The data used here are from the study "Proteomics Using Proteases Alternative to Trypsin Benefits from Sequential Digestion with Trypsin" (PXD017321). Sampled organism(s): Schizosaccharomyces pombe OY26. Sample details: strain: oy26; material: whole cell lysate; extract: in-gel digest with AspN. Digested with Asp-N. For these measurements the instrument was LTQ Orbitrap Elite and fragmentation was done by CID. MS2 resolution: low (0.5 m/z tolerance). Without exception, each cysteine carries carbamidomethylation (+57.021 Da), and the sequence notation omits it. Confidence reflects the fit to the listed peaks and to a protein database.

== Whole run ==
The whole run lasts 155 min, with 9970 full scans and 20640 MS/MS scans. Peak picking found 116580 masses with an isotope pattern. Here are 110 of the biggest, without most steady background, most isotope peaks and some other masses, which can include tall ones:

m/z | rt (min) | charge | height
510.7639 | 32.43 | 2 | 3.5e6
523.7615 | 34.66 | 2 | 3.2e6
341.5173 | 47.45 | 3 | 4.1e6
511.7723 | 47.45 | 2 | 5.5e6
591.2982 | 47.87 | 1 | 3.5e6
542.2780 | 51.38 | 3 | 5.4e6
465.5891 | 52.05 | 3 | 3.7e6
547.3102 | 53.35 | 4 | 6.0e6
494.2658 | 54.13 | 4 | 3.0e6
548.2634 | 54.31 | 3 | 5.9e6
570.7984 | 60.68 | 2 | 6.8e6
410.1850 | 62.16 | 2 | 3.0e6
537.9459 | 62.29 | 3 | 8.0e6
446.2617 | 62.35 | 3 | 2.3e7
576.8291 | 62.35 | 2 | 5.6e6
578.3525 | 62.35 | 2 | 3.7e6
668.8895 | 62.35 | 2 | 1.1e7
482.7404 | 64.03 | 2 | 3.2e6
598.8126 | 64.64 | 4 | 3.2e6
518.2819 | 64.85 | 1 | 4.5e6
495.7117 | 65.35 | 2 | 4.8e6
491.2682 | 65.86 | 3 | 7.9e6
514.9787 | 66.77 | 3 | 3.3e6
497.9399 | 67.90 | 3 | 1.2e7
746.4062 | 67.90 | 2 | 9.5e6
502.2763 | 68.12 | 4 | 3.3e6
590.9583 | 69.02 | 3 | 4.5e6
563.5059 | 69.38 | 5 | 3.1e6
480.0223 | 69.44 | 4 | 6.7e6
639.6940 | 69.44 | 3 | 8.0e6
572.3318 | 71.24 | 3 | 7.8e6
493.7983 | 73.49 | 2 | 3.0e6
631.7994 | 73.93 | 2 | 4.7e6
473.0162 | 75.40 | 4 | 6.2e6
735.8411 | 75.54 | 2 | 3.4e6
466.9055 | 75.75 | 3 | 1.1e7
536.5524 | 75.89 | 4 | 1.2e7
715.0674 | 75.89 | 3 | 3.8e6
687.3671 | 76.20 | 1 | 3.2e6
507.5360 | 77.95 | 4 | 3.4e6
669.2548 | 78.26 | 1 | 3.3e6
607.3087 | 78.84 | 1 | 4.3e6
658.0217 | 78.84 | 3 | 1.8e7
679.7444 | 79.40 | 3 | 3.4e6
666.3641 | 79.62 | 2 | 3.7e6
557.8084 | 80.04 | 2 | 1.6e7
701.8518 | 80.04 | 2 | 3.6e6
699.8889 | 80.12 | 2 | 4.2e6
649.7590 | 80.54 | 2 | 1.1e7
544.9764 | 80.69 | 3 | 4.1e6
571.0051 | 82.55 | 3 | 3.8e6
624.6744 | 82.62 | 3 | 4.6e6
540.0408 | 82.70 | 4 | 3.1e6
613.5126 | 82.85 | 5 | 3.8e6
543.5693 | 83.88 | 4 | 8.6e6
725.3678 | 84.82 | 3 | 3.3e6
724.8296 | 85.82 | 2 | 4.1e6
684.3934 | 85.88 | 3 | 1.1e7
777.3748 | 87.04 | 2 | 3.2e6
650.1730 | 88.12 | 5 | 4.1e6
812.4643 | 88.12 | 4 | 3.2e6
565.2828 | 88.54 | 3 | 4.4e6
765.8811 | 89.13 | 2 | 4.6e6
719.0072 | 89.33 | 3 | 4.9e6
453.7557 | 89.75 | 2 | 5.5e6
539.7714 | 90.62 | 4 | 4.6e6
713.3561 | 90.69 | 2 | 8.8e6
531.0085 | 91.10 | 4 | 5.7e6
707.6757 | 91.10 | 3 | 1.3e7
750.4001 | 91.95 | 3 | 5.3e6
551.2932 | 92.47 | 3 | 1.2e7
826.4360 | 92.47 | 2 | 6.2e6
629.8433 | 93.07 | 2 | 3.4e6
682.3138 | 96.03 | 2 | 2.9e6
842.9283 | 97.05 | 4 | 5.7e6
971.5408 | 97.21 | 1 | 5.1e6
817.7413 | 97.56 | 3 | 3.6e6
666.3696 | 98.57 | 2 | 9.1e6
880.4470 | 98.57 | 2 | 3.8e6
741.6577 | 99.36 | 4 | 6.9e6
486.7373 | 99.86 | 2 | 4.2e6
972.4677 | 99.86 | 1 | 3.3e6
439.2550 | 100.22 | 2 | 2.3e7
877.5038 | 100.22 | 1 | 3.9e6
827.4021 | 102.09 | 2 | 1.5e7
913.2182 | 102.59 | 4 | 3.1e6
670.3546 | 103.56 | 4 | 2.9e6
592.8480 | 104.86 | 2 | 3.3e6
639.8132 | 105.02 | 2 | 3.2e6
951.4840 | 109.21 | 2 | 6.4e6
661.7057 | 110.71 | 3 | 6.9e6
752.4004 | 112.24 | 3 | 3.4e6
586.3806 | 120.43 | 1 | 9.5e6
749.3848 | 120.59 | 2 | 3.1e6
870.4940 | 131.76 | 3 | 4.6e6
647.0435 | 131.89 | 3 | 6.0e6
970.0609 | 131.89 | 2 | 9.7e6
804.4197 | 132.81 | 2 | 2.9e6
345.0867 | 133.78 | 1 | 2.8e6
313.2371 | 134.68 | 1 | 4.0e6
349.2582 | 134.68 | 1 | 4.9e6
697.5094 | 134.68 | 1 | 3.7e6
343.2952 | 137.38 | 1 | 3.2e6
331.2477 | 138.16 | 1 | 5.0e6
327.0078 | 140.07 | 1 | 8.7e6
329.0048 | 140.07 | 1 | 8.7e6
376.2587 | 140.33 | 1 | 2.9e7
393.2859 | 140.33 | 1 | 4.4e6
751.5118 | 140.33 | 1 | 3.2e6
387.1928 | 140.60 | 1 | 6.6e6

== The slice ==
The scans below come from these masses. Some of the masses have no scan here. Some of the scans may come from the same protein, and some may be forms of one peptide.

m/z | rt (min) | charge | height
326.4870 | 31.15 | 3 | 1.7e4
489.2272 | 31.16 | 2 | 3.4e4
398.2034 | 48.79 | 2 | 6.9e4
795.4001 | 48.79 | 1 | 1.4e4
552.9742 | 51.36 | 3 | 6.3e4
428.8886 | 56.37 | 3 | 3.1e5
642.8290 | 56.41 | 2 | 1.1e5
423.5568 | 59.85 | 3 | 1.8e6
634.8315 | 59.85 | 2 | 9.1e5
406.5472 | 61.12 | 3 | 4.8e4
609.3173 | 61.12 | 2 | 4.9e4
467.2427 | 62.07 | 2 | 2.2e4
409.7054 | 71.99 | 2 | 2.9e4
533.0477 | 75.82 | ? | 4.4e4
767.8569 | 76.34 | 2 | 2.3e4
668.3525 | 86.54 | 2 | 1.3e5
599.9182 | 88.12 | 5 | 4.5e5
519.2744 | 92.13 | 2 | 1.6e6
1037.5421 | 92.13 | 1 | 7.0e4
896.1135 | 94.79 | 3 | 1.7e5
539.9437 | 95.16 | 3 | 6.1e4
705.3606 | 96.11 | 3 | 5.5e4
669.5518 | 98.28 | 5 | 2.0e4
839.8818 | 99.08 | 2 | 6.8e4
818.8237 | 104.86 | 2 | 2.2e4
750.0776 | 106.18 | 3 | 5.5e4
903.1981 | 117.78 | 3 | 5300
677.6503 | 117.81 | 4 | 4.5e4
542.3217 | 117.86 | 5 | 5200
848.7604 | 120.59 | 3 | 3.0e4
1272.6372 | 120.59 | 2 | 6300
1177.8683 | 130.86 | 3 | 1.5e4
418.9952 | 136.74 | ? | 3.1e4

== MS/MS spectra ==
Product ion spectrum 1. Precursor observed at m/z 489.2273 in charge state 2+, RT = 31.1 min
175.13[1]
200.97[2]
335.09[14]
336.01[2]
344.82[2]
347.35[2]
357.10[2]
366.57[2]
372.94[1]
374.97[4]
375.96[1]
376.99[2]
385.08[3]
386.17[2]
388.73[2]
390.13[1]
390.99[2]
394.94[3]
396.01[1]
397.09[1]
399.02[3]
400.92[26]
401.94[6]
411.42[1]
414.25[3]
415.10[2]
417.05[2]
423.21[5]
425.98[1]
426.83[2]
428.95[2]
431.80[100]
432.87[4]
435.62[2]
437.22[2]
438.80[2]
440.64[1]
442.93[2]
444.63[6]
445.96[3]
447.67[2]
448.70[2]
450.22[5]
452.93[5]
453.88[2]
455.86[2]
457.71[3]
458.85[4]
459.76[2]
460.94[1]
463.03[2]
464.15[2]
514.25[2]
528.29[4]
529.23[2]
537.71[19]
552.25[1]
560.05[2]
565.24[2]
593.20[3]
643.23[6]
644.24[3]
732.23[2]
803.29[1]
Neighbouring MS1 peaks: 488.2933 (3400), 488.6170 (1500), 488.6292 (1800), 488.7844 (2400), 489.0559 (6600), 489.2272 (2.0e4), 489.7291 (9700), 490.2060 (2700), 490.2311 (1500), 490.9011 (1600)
Best hit: DIREECR, high, 98%
Peak identities:
| m/z | ion |
|---|---|
| 200.97 | a2 |
| 335.09 | y2 |
| 385.08 | b3 |
| 431.80 | y6²⁺ |
| 514.25 | b4 |
| 593.20 | y4 |
| 643.23 | b5 |
| 644.24 | b5+i |
| 732.23 | y5-NH3 |

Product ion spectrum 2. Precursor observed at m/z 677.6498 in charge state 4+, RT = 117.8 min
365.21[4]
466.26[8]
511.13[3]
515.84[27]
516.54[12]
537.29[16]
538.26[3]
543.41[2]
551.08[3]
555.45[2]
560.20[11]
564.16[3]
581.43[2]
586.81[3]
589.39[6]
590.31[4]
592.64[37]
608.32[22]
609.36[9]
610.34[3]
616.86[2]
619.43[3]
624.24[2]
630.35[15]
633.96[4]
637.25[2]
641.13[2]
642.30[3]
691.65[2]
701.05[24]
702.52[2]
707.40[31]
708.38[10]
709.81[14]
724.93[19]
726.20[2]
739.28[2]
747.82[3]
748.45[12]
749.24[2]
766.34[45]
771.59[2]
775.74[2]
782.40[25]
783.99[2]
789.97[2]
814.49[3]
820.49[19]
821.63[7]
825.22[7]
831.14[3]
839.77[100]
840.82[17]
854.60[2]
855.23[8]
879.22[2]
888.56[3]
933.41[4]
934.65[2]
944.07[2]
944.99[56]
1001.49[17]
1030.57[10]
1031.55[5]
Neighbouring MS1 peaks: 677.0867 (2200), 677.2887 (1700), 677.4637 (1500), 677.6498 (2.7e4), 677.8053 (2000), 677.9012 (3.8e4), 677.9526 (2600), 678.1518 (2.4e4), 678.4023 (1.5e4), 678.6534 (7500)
Best hit: DAKKVKVYGEVSLLFPLIVAATFAK, high, 99%
Peak identities:
| m/z | ion |
|---|---|
| 365.21 | y3 |
| 466.26 | y4 |
| 515.84 | y10²⁺ |
| 537.29 | y5 |
| 538.26 | y5+i |
| 560.20 | b15³⁺ or b10²⁺ |
| 589.39 | y11²⁺ |
| 592.64 | b16³⁺ |
| 608.32 | y6 |
| 630.35 | b17³⁺ |
| 701.05 | b19³⁺ or b13-NH3²⁺ |
| 702.52 | y13²⁺ |
| 707.40 | y7 |
| 708.38 | y7+i |
| 709.81 | b13²⁺ |
| 748.45 | b21³⁺ |
| 766.34 | b14²⁺ |
| 820.49 | y8 |
| 821.63 | y8+i |
| 839.77 | b15²⁺ |
| 944.99 | b17²⁺ |
| 1001.49 | b18²⁺ |
| 1030.57 | y10 |
| 1031.55 | y10+i |

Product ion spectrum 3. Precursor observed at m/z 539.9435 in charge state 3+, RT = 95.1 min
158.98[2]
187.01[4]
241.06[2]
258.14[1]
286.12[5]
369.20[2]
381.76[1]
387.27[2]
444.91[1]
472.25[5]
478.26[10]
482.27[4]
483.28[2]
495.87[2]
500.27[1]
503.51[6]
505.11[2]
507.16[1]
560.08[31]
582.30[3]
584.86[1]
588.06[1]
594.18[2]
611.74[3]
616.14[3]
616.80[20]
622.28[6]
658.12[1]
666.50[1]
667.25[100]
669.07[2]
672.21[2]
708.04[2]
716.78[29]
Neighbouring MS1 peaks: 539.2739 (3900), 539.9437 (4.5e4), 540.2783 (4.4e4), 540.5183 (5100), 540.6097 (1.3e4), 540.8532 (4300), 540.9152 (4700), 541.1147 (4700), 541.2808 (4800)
Best hit: DAVTIINEMRNWR, high, 99%
Peak identities:
| m/z | ion |
|---|---|
| 187.01 | b2 |
| 286.12 | b3 |
| 387.27 | b4 |
| 478.26 | y11³⁺ |
| 482.27 | b5-H2O |
| 483.28 | b5-H2O+i |
| 503.51 | y7²⁺ |
| 560.08 | y8²⁺ |
| 616.80 | y9²⁺ |
| 667.25 | y10²⁺ |
| 716.78 | y11²⁺ |

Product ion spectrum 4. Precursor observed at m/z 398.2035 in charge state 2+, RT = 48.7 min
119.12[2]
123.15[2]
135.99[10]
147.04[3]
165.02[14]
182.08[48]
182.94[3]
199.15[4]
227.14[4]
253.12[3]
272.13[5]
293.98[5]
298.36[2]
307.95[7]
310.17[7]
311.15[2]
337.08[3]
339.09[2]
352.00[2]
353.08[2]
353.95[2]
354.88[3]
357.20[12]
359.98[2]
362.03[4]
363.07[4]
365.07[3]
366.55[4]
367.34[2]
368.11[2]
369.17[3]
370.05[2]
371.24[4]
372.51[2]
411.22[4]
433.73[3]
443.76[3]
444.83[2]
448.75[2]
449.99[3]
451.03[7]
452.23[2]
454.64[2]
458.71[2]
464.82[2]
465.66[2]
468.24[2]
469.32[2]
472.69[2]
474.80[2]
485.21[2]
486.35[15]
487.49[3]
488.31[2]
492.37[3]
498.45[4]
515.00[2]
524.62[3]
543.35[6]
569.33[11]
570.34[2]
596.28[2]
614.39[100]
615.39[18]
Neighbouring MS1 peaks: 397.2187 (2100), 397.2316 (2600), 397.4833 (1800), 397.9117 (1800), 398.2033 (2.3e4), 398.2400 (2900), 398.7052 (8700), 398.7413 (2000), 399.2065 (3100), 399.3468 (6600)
Best hit: DRITGAY, fairly high, 95%
Peak identities:
| m/z | ion |
|---|---|
| 135.99 | Imm-Y |
| 165.02 | y1-NH3 |
| 182.08 | y1 |
| 253.12 | y2 |
| 272.13 | b2 |
| 310.17 | y3 |
| 357.20 | a3 |
| 411.22 | y4 |
| 468.24 | b4-H2O |
| 469.32 | b4-NH3 |
| 486.35 | b4 |
| 487.49 | b4+i |
| 543.35 | b5 |
| 614.39 | b6 |
| 615.39 | b6+i |

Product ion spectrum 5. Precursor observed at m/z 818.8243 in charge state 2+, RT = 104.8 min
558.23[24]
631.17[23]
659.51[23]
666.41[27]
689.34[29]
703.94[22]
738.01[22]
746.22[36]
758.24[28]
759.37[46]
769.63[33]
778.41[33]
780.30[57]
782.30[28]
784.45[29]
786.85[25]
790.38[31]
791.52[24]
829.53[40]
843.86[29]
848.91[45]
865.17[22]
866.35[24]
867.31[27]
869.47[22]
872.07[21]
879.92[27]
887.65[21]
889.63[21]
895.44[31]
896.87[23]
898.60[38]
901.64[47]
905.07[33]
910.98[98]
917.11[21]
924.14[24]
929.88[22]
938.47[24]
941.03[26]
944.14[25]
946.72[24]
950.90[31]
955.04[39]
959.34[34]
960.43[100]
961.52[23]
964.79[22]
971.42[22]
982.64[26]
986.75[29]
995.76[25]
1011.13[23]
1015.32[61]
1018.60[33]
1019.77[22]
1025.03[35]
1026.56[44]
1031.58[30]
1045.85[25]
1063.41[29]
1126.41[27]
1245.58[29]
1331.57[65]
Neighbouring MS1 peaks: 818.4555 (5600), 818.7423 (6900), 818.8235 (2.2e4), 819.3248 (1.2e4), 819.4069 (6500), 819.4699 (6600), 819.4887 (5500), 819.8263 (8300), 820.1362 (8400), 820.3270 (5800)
Best hit: DYICNYMGNEAWT, fairly high, 90%
Peak identities:
| m/z | ion |
|---|---|
| 666.41 | b5 |
| 829.53 | b6 |
| 960.43 | b7 |
| 961.52 | b7+i |
| 971.42 | y8 |
| 1245.58 | y10 |
| 1331.57 | b11 |

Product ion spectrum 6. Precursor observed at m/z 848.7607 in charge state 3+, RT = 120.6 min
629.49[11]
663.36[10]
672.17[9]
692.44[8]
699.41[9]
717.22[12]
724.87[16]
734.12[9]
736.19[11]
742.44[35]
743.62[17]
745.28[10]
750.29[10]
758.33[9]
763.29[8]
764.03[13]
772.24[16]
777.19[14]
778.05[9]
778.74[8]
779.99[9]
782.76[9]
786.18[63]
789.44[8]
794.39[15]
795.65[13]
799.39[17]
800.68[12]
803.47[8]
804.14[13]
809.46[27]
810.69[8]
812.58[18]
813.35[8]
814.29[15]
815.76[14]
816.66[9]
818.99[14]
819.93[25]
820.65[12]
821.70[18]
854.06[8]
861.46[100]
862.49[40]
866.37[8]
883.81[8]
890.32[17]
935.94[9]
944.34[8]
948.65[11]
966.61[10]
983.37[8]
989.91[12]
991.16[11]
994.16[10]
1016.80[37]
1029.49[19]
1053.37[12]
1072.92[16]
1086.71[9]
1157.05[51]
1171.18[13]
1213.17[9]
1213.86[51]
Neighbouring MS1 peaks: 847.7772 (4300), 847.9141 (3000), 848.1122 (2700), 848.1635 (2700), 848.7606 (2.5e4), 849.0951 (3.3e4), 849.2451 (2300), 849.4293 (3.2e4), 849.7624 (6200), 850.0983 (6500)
Best hit: DESSVLYWAYKNNIPIYSPALT, fairly high, 90%
Peak identities:
| m/z | ion |
|---|---|
| 672.17 | b11²⁺ |
| 786.18 | b13²⁺ |
| 794.39 | b7 |
| 861.46 | y8 |
| 862.49 | y8+i |
| 1157.05 | b20²⁺ |
| 1213.17 | b21²⁺ |

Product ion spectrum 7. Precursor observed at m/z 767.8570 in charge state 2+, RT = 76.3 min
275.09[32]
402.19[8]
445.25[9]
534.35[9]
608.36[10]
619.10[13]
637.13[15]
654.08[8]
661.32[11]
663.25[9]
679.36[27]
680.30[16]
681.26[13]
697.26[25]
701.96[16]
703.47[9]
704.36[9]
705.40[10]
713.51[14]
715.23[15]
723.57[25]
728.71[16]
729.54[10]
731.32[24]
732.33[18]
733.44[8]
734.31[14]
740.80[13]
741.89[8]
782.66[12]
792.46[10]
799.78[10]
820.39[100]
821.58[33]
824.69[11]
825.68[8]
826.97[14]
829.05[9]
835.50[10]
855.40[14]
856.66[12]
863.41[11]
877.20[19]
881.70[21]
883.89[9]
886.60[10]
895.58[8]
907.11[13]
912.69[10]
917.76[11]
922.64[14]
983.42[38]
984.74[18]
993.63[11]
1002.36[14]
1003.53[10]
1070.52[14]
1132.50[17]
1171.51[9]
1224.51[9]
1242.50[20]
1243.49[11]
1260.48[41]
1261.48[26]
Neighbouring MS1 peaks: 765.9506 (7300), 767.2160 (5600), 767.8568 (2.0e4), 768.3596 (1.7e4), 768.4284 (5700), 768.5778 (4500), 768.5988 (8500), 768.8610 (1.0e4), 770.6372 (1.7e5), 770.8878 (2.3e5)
Best hit: DFTTSYPDYAVKQ, high, 99%
Peak identities:
| m/z | ion |
|---|---|
| 275.09 | y2 |
| 445.25 | y4 |
| 608.36 | y5 |
| 697.26 | b6-H2O |
| 715.23 | b6 |
| 820.39 | y7 |
| 821.58 | y7+i |
| 983.42 | y8 |
| 1070.52 | y9 |
| 1171.51 | y10 |
| 1242.50 | b11-H2O |
| 1243.49 | b11-H2O+i |
| 1260.48 | b11 |
| 1261.48 | b11+i |

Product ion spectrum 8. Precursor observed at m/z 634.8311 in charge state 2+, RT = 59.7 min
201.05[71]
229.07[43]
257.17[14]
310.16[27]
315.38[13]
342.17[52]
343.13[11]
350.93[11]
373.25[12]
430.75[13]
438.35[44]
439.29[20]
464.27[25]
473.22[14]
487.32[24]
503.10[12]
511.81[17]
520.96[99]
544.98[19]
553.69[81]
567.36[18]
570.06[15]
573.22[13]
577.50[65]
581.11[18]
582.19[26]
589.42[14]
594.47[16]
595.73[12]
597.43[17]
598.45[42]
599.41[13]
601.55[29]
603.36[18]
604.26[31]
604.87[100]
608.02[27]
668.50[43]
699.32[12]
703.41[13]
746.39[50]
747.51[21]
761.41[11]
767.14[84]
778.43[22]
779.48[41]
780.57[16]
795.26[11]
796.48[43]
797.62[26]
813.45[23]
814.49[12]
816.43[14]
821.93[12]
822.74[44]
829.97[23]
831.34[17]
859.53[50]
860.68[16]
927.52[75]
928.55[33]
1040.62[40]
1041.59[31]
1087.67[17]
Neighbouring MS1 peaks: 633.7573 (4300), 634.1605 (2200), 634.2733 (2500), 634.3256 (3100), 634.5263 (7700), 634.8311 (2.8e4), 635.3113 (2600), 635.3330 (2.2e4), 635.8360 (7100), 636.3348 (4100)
Best hit: DILMQTEKKY, high, 99%
Peak identities:
| m/z | ion |
|---|---|
| 201.05 | a2 |
| 229.07 | b2 |
| 310.16 | y2 |
| 342.17 | b3 |
| 438.35 | y3 |
| 464.27 | y7²⁺ |
| 473.22 | b4 |
| 520.96 | y8²⁺ |
| 567.36 | y4 |
| 577.50 | y9²⁺ |
| 601.55 | b5 |
| 668.50 | y5 |
| 778.43 | y6-H2O |
| 796.48 | y6 |
| 797.62 | y6+i |
| 813.45 | b7-H2O |
| 814.49 | b7-H2O+i |
| 831.34 | b7 |
| 927.52 | y7 |
| 928.55 | y7+i |
| 1040.62 | y8 |
| 1041.59 | y8+i |
| 1087.67 | b9 |

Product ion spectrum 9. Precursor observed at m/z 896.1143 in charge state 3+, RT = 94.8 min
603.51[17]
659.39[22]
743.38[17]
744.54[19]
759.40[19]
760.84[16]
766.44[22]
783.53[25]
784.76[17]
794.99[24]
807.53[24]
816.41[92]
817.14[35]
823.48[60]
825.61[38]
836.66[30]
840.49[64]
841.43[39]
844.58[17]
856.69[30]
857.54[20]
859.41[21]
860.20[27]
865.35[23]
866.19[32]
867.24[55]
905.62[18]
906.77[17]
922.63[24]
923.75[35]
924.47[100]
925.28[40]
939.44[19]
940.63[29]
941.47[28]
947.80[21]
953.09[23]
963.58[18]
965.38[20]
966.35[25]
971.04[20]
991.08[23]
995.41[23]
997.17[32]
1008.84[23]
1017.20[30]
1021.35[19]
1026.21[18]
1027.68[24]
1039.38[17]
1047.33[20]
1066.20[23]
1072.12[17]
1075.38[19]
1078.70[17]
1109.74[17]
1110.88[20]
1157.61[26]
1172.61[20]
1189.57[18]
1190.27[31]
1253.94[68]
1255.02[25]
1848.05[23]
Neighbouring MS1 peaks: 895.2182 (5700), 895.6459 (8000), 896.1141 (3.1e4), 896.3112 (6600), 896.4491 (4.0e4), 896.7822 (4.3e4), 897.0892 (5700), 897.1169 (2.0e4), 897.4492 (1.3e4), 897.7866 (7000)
Best hit: DAVFVASSKPSDLTTEVVGPDFNKY, fairly high, 90%
Peak identities:
| m/z | ion |
|---|---|
| 659.39 | b13²⁺ |
| 759.40 | b8-H2O |
| 760.84 | b15²⁺ |
| 766.44 | y6-NH3 |
| 783.53 | y6 |
| 840.49 | y7 |
| 841.43 | y7+i |
| 905.62 | b9 |
| 924.47 | b18²⁺ |
| 939.44 | y8 |
| 1189.57 | b23²⁺ |

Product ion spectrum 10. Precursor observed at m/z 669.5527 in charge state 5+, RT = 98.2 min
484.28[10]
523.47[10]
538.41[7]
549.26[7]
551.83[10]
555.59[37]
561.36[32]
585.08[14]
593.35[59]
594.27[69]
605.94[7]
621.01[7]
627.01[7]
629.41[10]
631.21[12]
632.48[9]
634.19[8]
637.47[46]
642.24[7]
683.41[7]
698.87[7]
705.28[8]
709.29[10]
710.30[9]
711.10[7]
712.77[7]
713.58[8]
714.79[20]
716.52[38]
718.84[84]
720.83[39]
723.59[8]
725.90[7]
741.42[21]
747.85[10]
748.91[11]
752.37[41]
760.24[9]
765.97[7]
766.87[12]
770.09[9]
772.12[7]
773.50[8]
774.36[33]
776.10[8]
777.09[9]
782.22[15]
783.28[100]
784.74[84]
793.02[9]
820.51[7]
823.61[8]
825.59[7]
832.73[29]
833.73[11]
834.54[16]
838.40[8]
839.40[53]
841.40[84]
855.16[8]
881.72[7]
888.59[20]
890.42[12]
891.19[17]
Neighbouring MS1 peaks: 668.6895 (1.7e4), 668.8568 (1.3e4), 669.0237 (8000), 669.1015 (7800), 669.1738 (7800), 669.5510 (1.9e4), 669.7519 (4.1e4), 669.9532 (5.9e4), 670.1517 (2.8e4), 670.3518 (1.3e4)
Best hit: DERKKAGGPGITVEELVESYGKIGFQATNLH, fairly high, 90%
Peak identities:
| m/z | ion |
|---|---|
| 484.28 | y4 |
| 561.36 | b16³⁺ |
| 593.35 | y16³⁺ or y11²⁺ |
| 594.27 | b17³⁺ |
| 683.41 | y6 |
| 784.74 | b15²⁺ |
| 841.40 | b16²⁺ |

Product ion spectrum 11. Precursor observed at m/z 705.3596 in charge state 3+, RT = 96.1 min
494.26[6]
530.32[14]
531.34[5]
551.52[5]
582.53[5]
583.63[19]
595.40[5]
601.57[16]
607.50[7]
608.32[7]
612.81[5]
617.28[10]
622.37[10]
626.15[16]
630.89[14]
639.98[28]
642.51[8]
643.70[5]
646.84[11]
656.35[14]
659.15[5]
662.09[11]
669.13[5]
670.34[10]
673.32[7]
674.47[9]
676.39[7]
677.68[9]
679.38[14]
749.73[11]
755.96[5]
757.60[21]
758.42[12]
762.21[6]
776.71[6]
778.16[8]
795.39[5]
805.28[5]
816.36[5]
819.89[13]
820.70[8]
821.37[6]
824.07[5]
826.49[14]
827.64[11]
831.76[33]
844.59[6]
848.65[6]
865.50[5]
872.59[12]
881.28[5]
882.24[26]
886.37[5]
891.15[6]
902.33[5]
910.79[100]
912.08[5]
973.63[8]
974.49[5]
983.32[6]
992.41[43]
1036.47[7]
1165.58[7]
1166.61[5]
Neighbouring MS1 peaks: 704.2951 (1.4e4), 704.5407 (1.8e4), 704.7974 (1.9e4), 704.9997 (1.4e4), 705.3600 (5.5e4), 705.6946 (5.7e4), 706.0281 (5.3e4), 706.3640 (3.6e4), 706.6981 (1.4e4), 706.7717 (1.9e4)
Best hit: DSKPESLGIDTVKQYTGYL, fairly high, 90%
Peak identities:
| m/z | ion |
|---|---|
| 679.38 | y12²⁺ |
| 749.73 | b14²⁺ |
| 831.76 | b15²⁺ |
| 872.59 | y7 |
| 882.24 | b16²⁺ |
| 910.79 | b17²⁺ |
| 992.41 | b18²⁺ |

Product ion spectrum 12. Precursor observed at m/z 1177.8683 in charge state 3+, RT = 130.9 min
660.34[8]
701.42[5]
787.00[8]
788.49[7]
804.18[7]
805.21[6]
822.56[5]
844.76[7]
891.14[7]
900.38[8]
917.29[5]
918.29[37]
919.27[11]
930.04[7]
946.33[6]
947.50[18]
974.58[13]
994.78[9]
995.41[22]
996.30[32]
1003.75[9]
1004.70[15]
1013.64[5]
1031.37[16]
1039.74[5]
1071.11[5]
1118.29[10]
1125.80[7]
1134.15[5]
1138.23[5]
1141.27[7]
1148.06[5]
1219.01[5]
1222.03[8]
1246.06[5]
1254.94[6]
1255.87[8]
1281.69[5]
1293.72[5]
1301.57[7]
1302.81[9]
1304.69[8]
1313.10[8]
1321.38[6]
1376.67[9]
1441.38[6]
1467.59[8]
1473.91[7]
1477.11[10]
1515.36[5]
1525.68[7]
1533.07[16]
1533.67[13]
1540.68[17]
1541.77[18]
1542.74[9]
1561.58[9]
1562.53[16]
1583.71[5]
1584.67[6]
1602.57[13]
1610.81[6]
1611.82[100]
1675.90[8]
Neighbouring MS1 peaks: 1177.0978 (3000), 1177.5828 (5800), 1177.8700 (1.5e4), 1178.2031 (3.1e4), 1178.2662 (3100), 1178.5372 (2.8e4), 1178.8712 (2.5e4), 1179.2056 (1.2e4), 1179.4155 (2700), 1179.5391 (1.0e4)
Best hit: DQEHLCYPETGAIESYLNQEFVQEALGVEY, fairly high, 90%
Peak identities:
| m/z | ion |
|---|---|
| 701.42 | b12²⁺ |
| 822.56 | b14²⁺ |
| 918.29 | a7 or b23³⁺ |
| 946.33 | b7 |
| 947.50 | b16²⁺ |
| 995.41 | b17-NH3²⁺ or b17-H2O²⁺ |
| 1003.75 | b17²⁺ |
| 1376.67 | b23²⁺ |
| 1441.38 | b24²⁺ |
| 1477.11 | b25²⁺ |
| 1525.68 | y13 |
| 1533.07 | b26²⁺ |
| 1561.58 | b27²⁺ |
| 1675.90 | b29²⁺ |

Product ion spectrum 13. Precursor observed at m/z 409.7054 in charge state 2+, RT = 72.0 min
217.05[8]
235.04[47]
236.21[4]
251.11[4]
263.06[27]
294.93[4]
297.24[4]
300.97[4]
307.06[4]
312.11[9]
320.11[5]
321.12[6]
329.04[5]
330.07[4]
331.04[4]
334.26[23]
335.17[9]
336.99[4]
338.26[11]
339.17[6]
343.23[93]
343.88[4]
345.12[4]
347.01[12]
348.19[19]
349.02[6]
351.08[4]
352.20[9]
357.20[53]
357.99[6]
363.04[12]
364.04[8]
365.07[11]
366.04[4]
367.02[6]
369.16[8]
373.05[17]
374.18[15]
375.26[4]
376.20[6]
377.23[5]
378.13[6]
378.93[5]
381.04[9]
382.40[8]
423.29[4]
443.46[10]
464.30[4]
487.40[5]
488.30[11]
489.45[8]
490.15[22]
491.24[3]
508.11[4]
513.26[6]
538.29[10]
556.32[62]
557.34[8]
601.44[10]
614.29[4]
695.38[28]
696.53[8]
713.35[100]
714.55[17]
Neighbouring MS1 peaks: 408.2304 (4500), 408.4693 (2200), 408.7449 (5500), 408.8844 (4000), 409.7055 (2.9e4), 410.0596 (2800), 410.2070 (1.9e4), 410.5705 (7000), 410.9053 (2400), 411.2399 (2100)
Best hit: DFLHTVS, fairly high, 95%
Peak identities:
| m/z | ion |
|---|---|
| 235.04 | a2 |
| 263.06 | b2 |
| 348.19 | a3 |
| 352.20 | y6²⁺ |
| 357.20 | b6²⁺ |
| 376.20 | b3 |
| 443.46 | y4 |
| 513.26 | b4 |
| 538.29 | y5-H2O |
| 556.32 | y5 |
| 557.34 | y5+i |
| 614.29 | b5 |
| 695.38 | b6-H2O |
| 696.53 | b6-H2O+i |
| 713.35 | b6 |
| 714.55 | b6+i |

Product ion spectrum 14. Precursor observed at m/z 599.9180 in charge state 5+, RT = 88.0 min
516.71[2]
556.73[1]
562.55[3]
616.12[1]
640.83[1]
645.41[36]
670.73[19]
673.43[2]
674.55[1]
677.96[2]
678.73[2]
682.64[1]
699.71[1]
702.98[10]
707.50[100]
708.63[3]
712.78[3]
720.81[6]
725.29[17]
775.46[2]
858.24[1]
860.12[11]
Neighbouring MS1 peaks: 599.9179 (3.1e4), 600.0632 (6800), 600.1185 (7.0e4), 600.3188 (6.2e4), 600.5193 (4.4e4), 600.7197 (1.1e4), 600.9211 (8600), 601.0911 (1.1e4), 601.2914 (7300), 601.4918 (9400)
Best hit: DEVLTEIPSLTESCILINHADILSSIL, low, 60% / something unlisted, low, 40%
Peak identities:
| m/z | ion |
|---|---|
| 645.41 | y6 |
| 707.50 | b13²⁺ |

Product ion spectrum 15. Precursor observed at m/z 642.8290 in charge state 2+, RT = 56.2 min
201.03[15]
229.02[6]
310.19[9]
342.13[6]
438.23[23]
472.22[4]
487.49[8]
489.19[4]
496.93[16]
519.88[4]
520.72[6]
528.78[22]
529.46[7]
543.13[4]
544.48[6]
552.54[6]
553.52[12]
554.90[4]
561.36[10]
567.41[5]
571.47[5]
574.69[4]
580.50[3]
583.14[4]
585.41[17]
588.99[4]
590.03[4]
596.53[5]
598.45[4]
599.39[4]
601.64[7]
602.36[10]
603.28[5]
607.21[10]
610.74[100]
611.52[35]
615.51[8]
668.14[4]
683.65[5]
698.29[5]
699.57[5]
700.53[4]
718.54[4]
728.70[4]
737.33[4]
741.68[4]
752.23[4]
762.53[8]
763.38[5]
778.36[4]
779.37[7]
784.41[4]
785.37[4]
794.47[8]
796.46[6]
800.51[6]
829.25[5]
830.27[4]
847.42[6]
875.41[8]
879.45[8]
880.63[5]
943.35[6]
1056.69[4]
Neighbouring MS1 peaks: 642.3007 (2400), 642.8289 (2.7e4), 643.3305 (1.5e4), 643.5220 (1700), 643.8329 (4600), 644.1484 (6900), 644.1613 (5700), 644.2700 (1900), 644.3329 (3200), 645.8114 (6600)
Relative to scan 8, this peptide measures about 16.00 Da heavier. Recurring here: that scan's b2, b3, y2, y3, y4 and y6. Moved by the same mass, divided by the ion's charge: that scan's b4 to 489.19, b7 to 847.42, y7 to 943.35, y8²⁺ to 528.78, y9²⁺ to 585.41.
Best hit: DILM[Oxidation]QTEKKY, high, 99%
Peak identities:
| m/z | ion |
|---|---|
| 201.03 | a2 |
| 229.02 | b2 |
| 310.19 | y2 |
| 342.13 | b3 |
| 438.23 | y3 |
| 489.19 | b4 |
| 528.78 | y8²⁺ |
| 567.41 | y4 |
| 585.41 | y9²⁺ |
| 778.36 | y6-H2O |
| 779.37 | y6-NH3 |
| 796.46 | y6 |
| 847.42 | b7 |
| 943.35 | y7 |

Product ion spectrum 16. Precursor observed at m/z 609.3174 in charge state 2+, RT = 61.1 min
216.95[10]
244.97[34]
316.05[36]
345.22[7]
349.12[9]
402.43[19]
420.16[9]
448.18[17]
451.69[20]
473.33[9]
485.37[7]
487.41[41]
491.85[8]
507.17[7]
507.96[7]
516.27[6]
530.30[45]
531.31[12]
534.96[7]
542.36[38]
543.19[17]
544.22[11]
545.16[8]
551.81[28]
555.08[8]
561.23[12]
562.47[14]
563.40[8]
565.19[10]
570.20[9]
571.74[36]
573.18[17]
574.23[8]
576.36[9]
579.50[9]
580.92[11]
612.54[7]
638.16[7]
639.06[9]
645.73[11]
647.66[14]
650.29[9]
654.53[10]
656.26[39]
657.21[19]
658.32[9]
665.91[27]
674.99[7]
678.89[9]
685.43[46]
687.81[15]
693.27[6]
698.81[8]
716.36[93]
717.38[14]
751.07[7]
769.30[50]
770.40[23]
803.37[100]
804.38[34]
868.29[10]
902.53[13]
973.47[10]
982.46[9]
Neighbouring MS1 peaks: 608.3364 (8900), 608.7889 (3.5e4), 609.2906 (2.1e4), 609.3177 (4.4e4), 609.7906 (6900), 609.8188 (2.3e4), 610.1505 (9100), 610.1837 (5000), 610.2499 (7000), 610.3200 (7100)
Best hit: DEAVSWGKIRG, high, 99%
Peak identities:
| m/z | ion |
|---|---|
| 216.95 | a2 |
| 244.97 | b2 |
| 316.05 | b3 |
| 345.22 | y3 |
| 402.43 | y7²⁺ |
| 451.69 | y8²⁺ |
| 473.33 | y4 |
| 487.41 | y9²⁺ |
| 530.30 | y5 |
| 531.31 | y5+i |
| 551.81 | y10²⁺ |
| 571.74 | b10²⁺ |
| 716.36 | y6 |
| 717.38 | y6+i |
| 803.37 | y7 |
| 804.38 | y7+i |
| 902.53 | y8 |
| 973.47 | y9 |

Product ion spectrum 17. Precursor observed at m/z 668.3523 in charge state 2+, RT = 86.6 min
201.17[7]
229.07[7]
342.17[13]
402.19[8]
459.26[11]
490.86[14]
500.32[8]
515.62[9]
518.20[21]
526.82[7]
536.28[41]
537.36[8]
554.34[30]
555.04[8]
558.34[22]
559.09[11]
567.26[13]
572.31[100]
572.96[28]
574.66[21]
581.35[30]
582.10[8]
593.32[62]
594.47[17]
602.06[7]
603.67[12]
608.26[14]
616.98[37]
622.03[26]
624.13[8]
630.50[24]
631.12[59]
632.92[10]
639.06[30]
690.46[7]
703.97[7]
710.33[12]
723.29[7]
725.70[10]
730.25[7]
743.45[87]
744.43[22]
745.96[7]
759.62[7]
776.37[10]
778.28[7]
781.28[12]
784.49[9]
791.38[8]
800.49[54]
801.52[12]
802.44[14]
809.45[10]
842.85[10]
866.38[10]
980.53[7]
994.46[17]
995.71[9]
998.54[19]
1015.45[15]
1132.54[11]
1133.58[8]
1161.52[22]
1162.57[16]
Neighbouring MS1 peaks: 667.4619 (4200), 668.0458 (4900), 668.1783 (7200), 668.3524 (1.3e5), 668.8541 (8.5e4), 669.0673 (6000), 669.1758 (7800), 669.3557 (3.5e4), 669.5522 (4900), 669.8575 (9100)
Best hit: DIIKCLGPTYVG, high, 99%
Peak identities:
| m/z | ion |
|---|---|
| 201.17 | a2 |
| 229.07 | b2 |
| 342.17 | b3 |
| 536.28 | y5 |
| 537.36 | y5+i |
| 554.34 | y10²⁺ |
| 581.35 | b10²⁺ |
| 593.32 | y6 |
| 594.47 | y6+i |
| 631.12 | b11²⁺ |
| 743.45 | b6 |
| 744.43 | b6+i |
| 800.49 | b7 |
| 801.52 | b7+i |
| 866.38 | y8 |
| 980.53 | b9-H2O |
| 994.46 | y9 |
| 998.54 | b9 |
| 1161.52 | b10 |
| 1162.57 | b10+i |

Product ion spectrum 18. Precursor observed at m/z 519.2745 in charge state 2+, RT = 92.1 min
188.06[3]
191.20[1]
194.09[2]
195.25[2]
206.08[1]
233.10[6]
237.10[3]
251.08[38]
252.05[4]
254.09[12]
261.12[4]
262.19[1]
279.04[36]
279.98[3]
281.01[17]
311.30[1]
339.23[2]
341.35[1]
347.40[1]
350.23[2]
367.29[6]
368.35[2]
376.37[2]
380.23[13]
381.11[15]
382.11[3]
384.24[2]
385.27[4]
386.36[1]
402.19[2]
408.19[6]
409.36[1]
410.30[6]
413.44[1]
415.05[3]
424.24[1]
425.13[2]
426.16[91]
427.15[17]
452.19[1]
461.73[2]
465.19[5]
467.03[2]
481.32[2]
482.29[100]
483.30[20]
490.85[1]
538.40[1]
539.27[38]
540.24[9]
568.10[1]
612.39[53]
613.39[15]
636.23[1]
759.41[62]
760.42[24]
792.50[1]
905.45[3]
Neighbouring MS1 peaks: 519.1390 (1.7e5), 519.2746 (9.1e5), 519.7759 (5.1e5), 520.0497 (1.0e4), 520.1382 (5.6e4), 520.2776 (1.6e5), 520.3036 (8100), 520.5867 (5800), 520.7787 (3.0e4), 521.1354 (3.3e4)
Best hit: DYFLPRLN, high, 99%
Peak identities:
| m/z | ion |
|---|---|
| 251.08 | a2 |
| 261.12 | b2-H2O |
| 279.04 | b2 |
| 380.23 | y6²⁺ |
| 384.24 | y3-H2O |
| 385.27 | y3-NH3 |
| 386.36 | y3-NH3+i |
| 402.19 | y3 |
| 408.19 | b3-H2O |
| 409.36 | b3-H2O+i |
| 426.16 | b3 |
| 427.15 | b3+i |
| 482.29 | y4-NH3 |
| 483.30 | y4-NH3+i |
| 539.27 | b4 |
| 540.24 | b4+i |
| 612.39 | y5 |
| 613.39 | y5+i |
| 759.41 | y6 |
| 760.42 | y6+i |

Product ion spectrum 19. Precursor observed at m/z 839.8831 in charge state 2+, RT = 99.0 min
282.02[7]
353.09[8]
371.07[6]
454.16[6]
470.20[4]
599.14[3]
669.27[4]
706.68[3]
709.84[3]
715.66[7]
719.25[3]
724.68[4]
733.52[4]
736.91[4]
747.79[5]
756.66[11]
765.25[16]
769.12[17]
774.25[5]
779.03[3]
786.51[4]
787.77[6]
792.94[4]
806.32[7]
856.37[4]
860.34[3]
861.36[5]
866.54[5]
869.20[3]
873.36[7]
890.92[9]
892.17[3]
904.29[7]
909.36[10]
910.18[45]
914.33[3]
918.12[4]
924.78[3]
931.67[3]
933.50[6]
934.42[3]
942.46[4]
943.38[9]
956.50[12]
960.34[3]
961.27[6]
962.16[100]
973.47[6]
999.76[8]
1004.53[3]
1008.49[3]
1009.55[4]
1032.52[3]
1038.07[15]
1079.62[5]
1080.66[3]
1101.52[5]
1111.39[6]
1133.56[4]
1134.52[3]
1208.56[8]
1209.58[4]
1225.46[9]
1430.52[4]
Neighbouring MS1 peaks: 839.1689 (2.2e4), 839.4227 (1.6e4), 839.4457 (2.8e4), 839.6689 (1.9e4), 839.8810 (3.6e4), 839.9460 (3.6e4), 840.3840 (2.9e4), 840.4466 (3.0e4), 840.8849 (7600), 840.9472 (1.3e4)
Best hit: DQPINTGFSNGDDSVL, fairly high, 90%
Peak identities:
| m/z | ion |
|---|---|
| 454.16 | b4 |
| 669.27 | b6 |
| 719.25 | y7 |
| 806.32 | y8 |
| 856.37 | b8-NH3 |
| 873.36 | b8 |
| 942.46 | b9-H2O |
| 943.38 | b9-NH3 |
| 960.34 | b9 |
| 1111.39 | y11 |
| 1208.56 | y12-NH3 |
| 1209.58 | y12-NH3+i |
| 1225.46 | y12 |
| 1430.52 | b14-H2O |

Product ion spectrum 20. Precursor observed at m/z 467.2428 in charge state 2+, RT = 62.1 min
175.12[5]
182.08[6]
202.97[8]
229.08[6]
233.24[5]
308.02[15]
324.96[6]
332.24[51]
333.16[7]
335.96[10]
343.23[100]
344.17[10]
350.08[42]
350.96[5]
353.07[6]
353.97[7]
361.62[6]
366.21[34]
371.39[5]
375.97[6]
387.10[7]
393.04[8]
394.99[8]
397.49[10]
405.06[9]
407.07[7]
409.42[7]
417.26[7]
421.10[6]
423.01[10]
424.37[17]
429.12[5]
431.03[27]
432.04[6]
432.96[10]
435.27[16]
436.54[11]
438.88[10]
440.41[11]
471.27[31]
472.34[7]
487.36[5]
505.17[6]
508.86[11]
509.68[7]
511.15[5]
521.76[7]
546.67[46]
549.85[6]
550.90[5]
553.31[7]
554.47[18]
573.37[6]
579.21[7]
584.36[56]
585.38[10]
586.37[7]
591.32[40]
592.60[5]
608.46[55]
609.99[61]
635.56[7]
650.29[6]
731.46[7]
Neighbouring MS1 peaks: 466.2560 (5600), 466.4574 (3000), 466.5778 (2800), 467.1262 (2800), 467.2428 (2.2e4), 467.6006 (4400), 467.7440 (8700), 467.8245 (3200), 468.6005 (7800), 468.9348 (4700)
Best hit: DSFLQPAR, high, 99%
Peak identities:
| m/z | ion |
|---|---|
| 343.23 | y3 |
| 350.08 | b3 |
| 350.96 | b3+i |
| 366.21 | y6²⁺ |
| 435.27 | a4 |
| 471.27 | y4 |
| 472.34 | y4+i |
| 573.37 | b5-H2O |
| 584.36 | y5 |
| 585.38 | y5+i |
| 591.32 | b5 |
| 731.46 | y6 |

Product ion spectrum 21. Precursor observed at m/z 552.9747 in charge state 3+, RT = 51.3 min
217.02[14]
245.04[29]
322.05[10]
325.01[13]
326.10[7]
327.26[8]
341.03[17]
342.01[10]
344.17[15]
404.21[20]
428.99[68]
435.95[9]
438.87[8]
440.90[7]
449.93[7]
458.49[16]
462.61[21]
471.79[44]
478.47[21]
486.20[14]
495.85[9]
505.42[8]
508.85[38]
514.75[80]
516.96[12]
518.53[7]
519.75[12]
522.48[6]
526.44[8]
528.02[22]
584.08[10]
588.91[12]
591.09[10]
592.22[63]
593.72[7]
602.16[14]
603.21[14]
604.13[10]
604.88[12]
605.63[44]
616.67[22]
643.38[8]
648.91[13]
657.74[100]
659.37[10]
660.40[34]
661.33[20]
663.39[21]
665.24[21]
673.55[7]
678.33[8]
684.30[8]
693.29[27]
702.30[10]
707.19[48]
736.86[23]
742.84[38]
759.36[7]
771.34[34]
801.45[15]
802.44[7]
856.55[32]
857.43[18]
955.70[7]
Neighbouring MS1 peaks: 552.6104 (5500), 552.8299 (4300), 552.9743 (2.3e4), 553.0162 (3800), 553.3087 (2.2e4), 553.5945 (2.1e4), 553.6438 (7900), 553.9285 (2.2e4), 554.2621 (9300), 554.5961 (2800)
Best hit: DEVMKVVPVQKQTR, high, 99%
Peak identities:
| m/z | ion |
|---|---|
| 217.02 | a2 |
| 245.04 | b2 |
| 344.17 | b3 |
| 404.21 | y3 |
| 428.99 | y7²⁺ |
| 438.87 | y11³⁺ |
| 440.90 | b8-H2O²⁺ |
| 449.93 | b8²⁺ |
| 471.79 | y12³⁺ |
| 478.47 | y8²⁺ |
| 514.75 | y13³⁺ |
| 528.02 | y9²⁺ |
| 592.22 | y10²⁺ |
| 643.38 | y5-NH3 |
| 657.74 | y11²⁺ |
| 660.40 | y5 |
| 684.30 | b6-H2O |
| 702.30 | b6 |
| 707.19 | y12²⁺ |
| 759.36 | y6 |
| 771.34 | y13²⁺ |
| 801.45 | b7 |
| 802.44 | b7+i |
| 856.55 | y7 |
| 857.43 | y7+i |
| 955.70 | y8 |

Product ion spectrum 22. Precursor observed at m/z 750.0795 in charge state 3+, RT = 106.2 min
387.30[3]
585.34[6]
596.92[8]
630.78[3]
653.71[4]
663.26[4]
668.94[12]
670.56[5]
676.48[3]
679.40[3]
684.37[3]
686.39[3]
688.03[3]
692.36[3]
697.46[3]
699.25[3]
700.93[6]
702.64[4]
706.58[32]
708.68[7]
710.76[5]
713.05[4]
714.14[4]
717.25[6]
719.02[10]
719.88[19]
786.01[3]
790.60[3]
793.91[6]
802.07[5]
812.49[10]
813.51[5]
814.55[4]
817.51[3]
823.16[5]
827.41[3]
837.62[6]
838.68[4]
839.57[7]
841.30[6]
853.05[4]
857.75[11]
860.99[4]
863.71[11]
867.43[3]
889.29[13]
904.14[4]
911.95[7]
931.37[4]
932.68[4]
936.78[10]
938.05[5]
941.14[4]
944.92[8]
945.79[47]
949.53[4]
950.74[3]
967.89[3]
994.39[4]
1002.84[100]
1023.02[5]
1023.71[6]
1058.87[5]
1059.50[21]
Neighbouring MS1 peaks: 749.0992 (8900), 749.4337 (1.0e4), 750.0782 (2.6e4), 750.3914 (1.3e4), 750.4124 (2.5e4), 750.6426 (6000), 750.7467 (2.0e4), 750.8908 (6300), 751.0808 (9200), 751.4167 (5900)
Best hit: DKPISASIPQSSSIEHVLNIL, high, 99%
Peak identities:
| m/z | ion |
|---|---|
| 668.94 | b19³⁺ |
| 706.58 | b14²⁺ |
| 708.68 | y6 |
| 719.02 | y13²⁺ |
| 812.49 | b8 |
| 813.51 | b8+i |
| 837.62 | y7 |
| 838.68 | y7+i |
| 889.29 | b17²⁺ or y17-H2O²⁺ |
| 936.78 | b18-H2O²⁺ |
| 945.79 | b18²⁺ |
| 1002.84 | b19²⁺ |
| 1059.50 | b20²⁺ |

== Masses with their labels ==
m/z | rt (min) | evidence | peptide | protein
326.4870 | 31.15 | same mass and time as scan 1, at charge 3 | DIREECR | cpy1
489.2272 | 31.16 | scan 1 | DIREECR | cpy1
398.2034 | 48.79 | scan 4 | DRITGAY | cpy1
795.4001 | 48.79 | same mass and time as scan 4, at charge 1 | DRITGAY | cpy1
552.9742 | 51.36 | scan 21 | DEVMKVVPVQKQTR | rps2
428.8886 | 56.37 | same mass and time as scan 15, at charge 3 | DILM[Oxidation]QTEKKY | rps2
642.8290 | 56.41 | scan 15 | DILM[Oxidation]QTEKKY | rps2
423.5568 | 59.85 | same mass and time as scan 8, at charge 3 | DILMQTEKKY | rps2
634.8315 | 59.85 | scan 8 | DILMQTEKKY | rps2
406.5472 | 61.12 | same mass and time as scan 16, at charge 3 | DEAVSWGKIRG | SPBC1271.04c
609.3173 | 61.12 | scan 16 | DEAVSWGKIRG | SPBC1271.04c
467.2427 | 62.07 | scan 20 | DSFLQPAR | cpy1
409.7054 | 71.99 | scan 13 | DFLHTVS | cpy1
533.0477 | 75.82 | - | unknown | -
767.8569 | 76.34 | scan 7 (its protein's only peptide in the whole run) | DFTTSYPDYAVKQ | SPCC550.15c (rests on one peptide)
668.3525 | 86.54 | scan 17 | DIIKCLGPTYVG | SPBC1271.04c
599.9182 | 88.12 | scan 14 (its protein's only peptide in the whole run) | DEVLTEIPSLTESCILINHADILSSIL (uncertain) | gcn2, if the peptide is right (rests on one peptide)
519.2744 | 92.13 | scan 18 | DYFLPRLN | rps2
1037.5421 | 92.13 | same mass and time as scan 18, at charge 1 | DYFLPRLN | rps2
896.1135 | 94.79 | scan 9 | DAVFVASSKPSDLTTEVVGPDFNKY | SPBC1271.04c
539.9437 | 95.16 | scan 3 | DAVTIINEMRNWR | SPBC1271.04c
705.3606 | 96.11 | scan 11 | DSKPESLGIDTVKQYTGYL | cpy1
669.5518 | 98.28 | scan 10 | DERKKAGGPGITVEELVESYGKIGFQATNLH | SPBC1271.04c
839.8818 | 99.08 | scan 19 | DQPINTGFSNGDDSVL | cpy1
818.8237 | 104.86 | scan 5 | DYICNYMGNEAWT | cpy1
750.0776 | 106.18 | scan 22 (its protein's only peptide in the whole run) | DKPISASIPQSSSIEHVLNIL | rrd2 (rests on one peptide)
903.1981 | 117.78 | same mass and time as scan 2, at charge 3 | DAKKVKVYGEVSLLFPLIVAATFAK | SPBC1271.04c
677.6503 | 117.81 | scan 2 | DAKKVKVYGEVSLLFPLIVAATFAK | SPBC1271.04c
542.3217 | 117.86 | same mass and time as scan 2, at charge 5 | DAKKVKVYGEVSLLFPLIVAATFAK | SPBC1271.04c
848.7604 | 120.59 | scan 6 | DESSVLYWAYKNNIPIYSPALT | SPBC1271.04c
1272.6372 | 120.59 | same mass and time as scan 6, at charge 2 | DESSVLYWAYKNNIPIYSPALT | SPBC1271.04c
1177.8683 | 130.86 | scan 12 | DQEHLCYPETGAIESYLNQEFVQEALGVEY | cpy1
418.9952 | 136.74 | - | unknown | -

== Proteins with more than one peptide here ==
- Scans 1, 4, 5, 11, 12, 13, 19 and 20: 8 peptides of Carboxypeptidase Y (cpy1, O13849). These scans cover residues 100-114, 575-593, 666-681, 790-796, 839-875 and 921-933 of its 1002 residues.
- Scans 2, 3, 6, 9, 10, 16 and 17: 7 peptides of Probable deoxyhypusine synthase (SPBC1271.04c, O94337). These scans cover residues 8-76, 129-140, 207-228 and 315-350 of its 350 residues.
- Scans 8, 15, 18 and 21: 3 peptides of Small ribosomal subunit protein uS5 (rps2, O74892). These scans cover residues 69-90 and 244-253 of its 253 residues.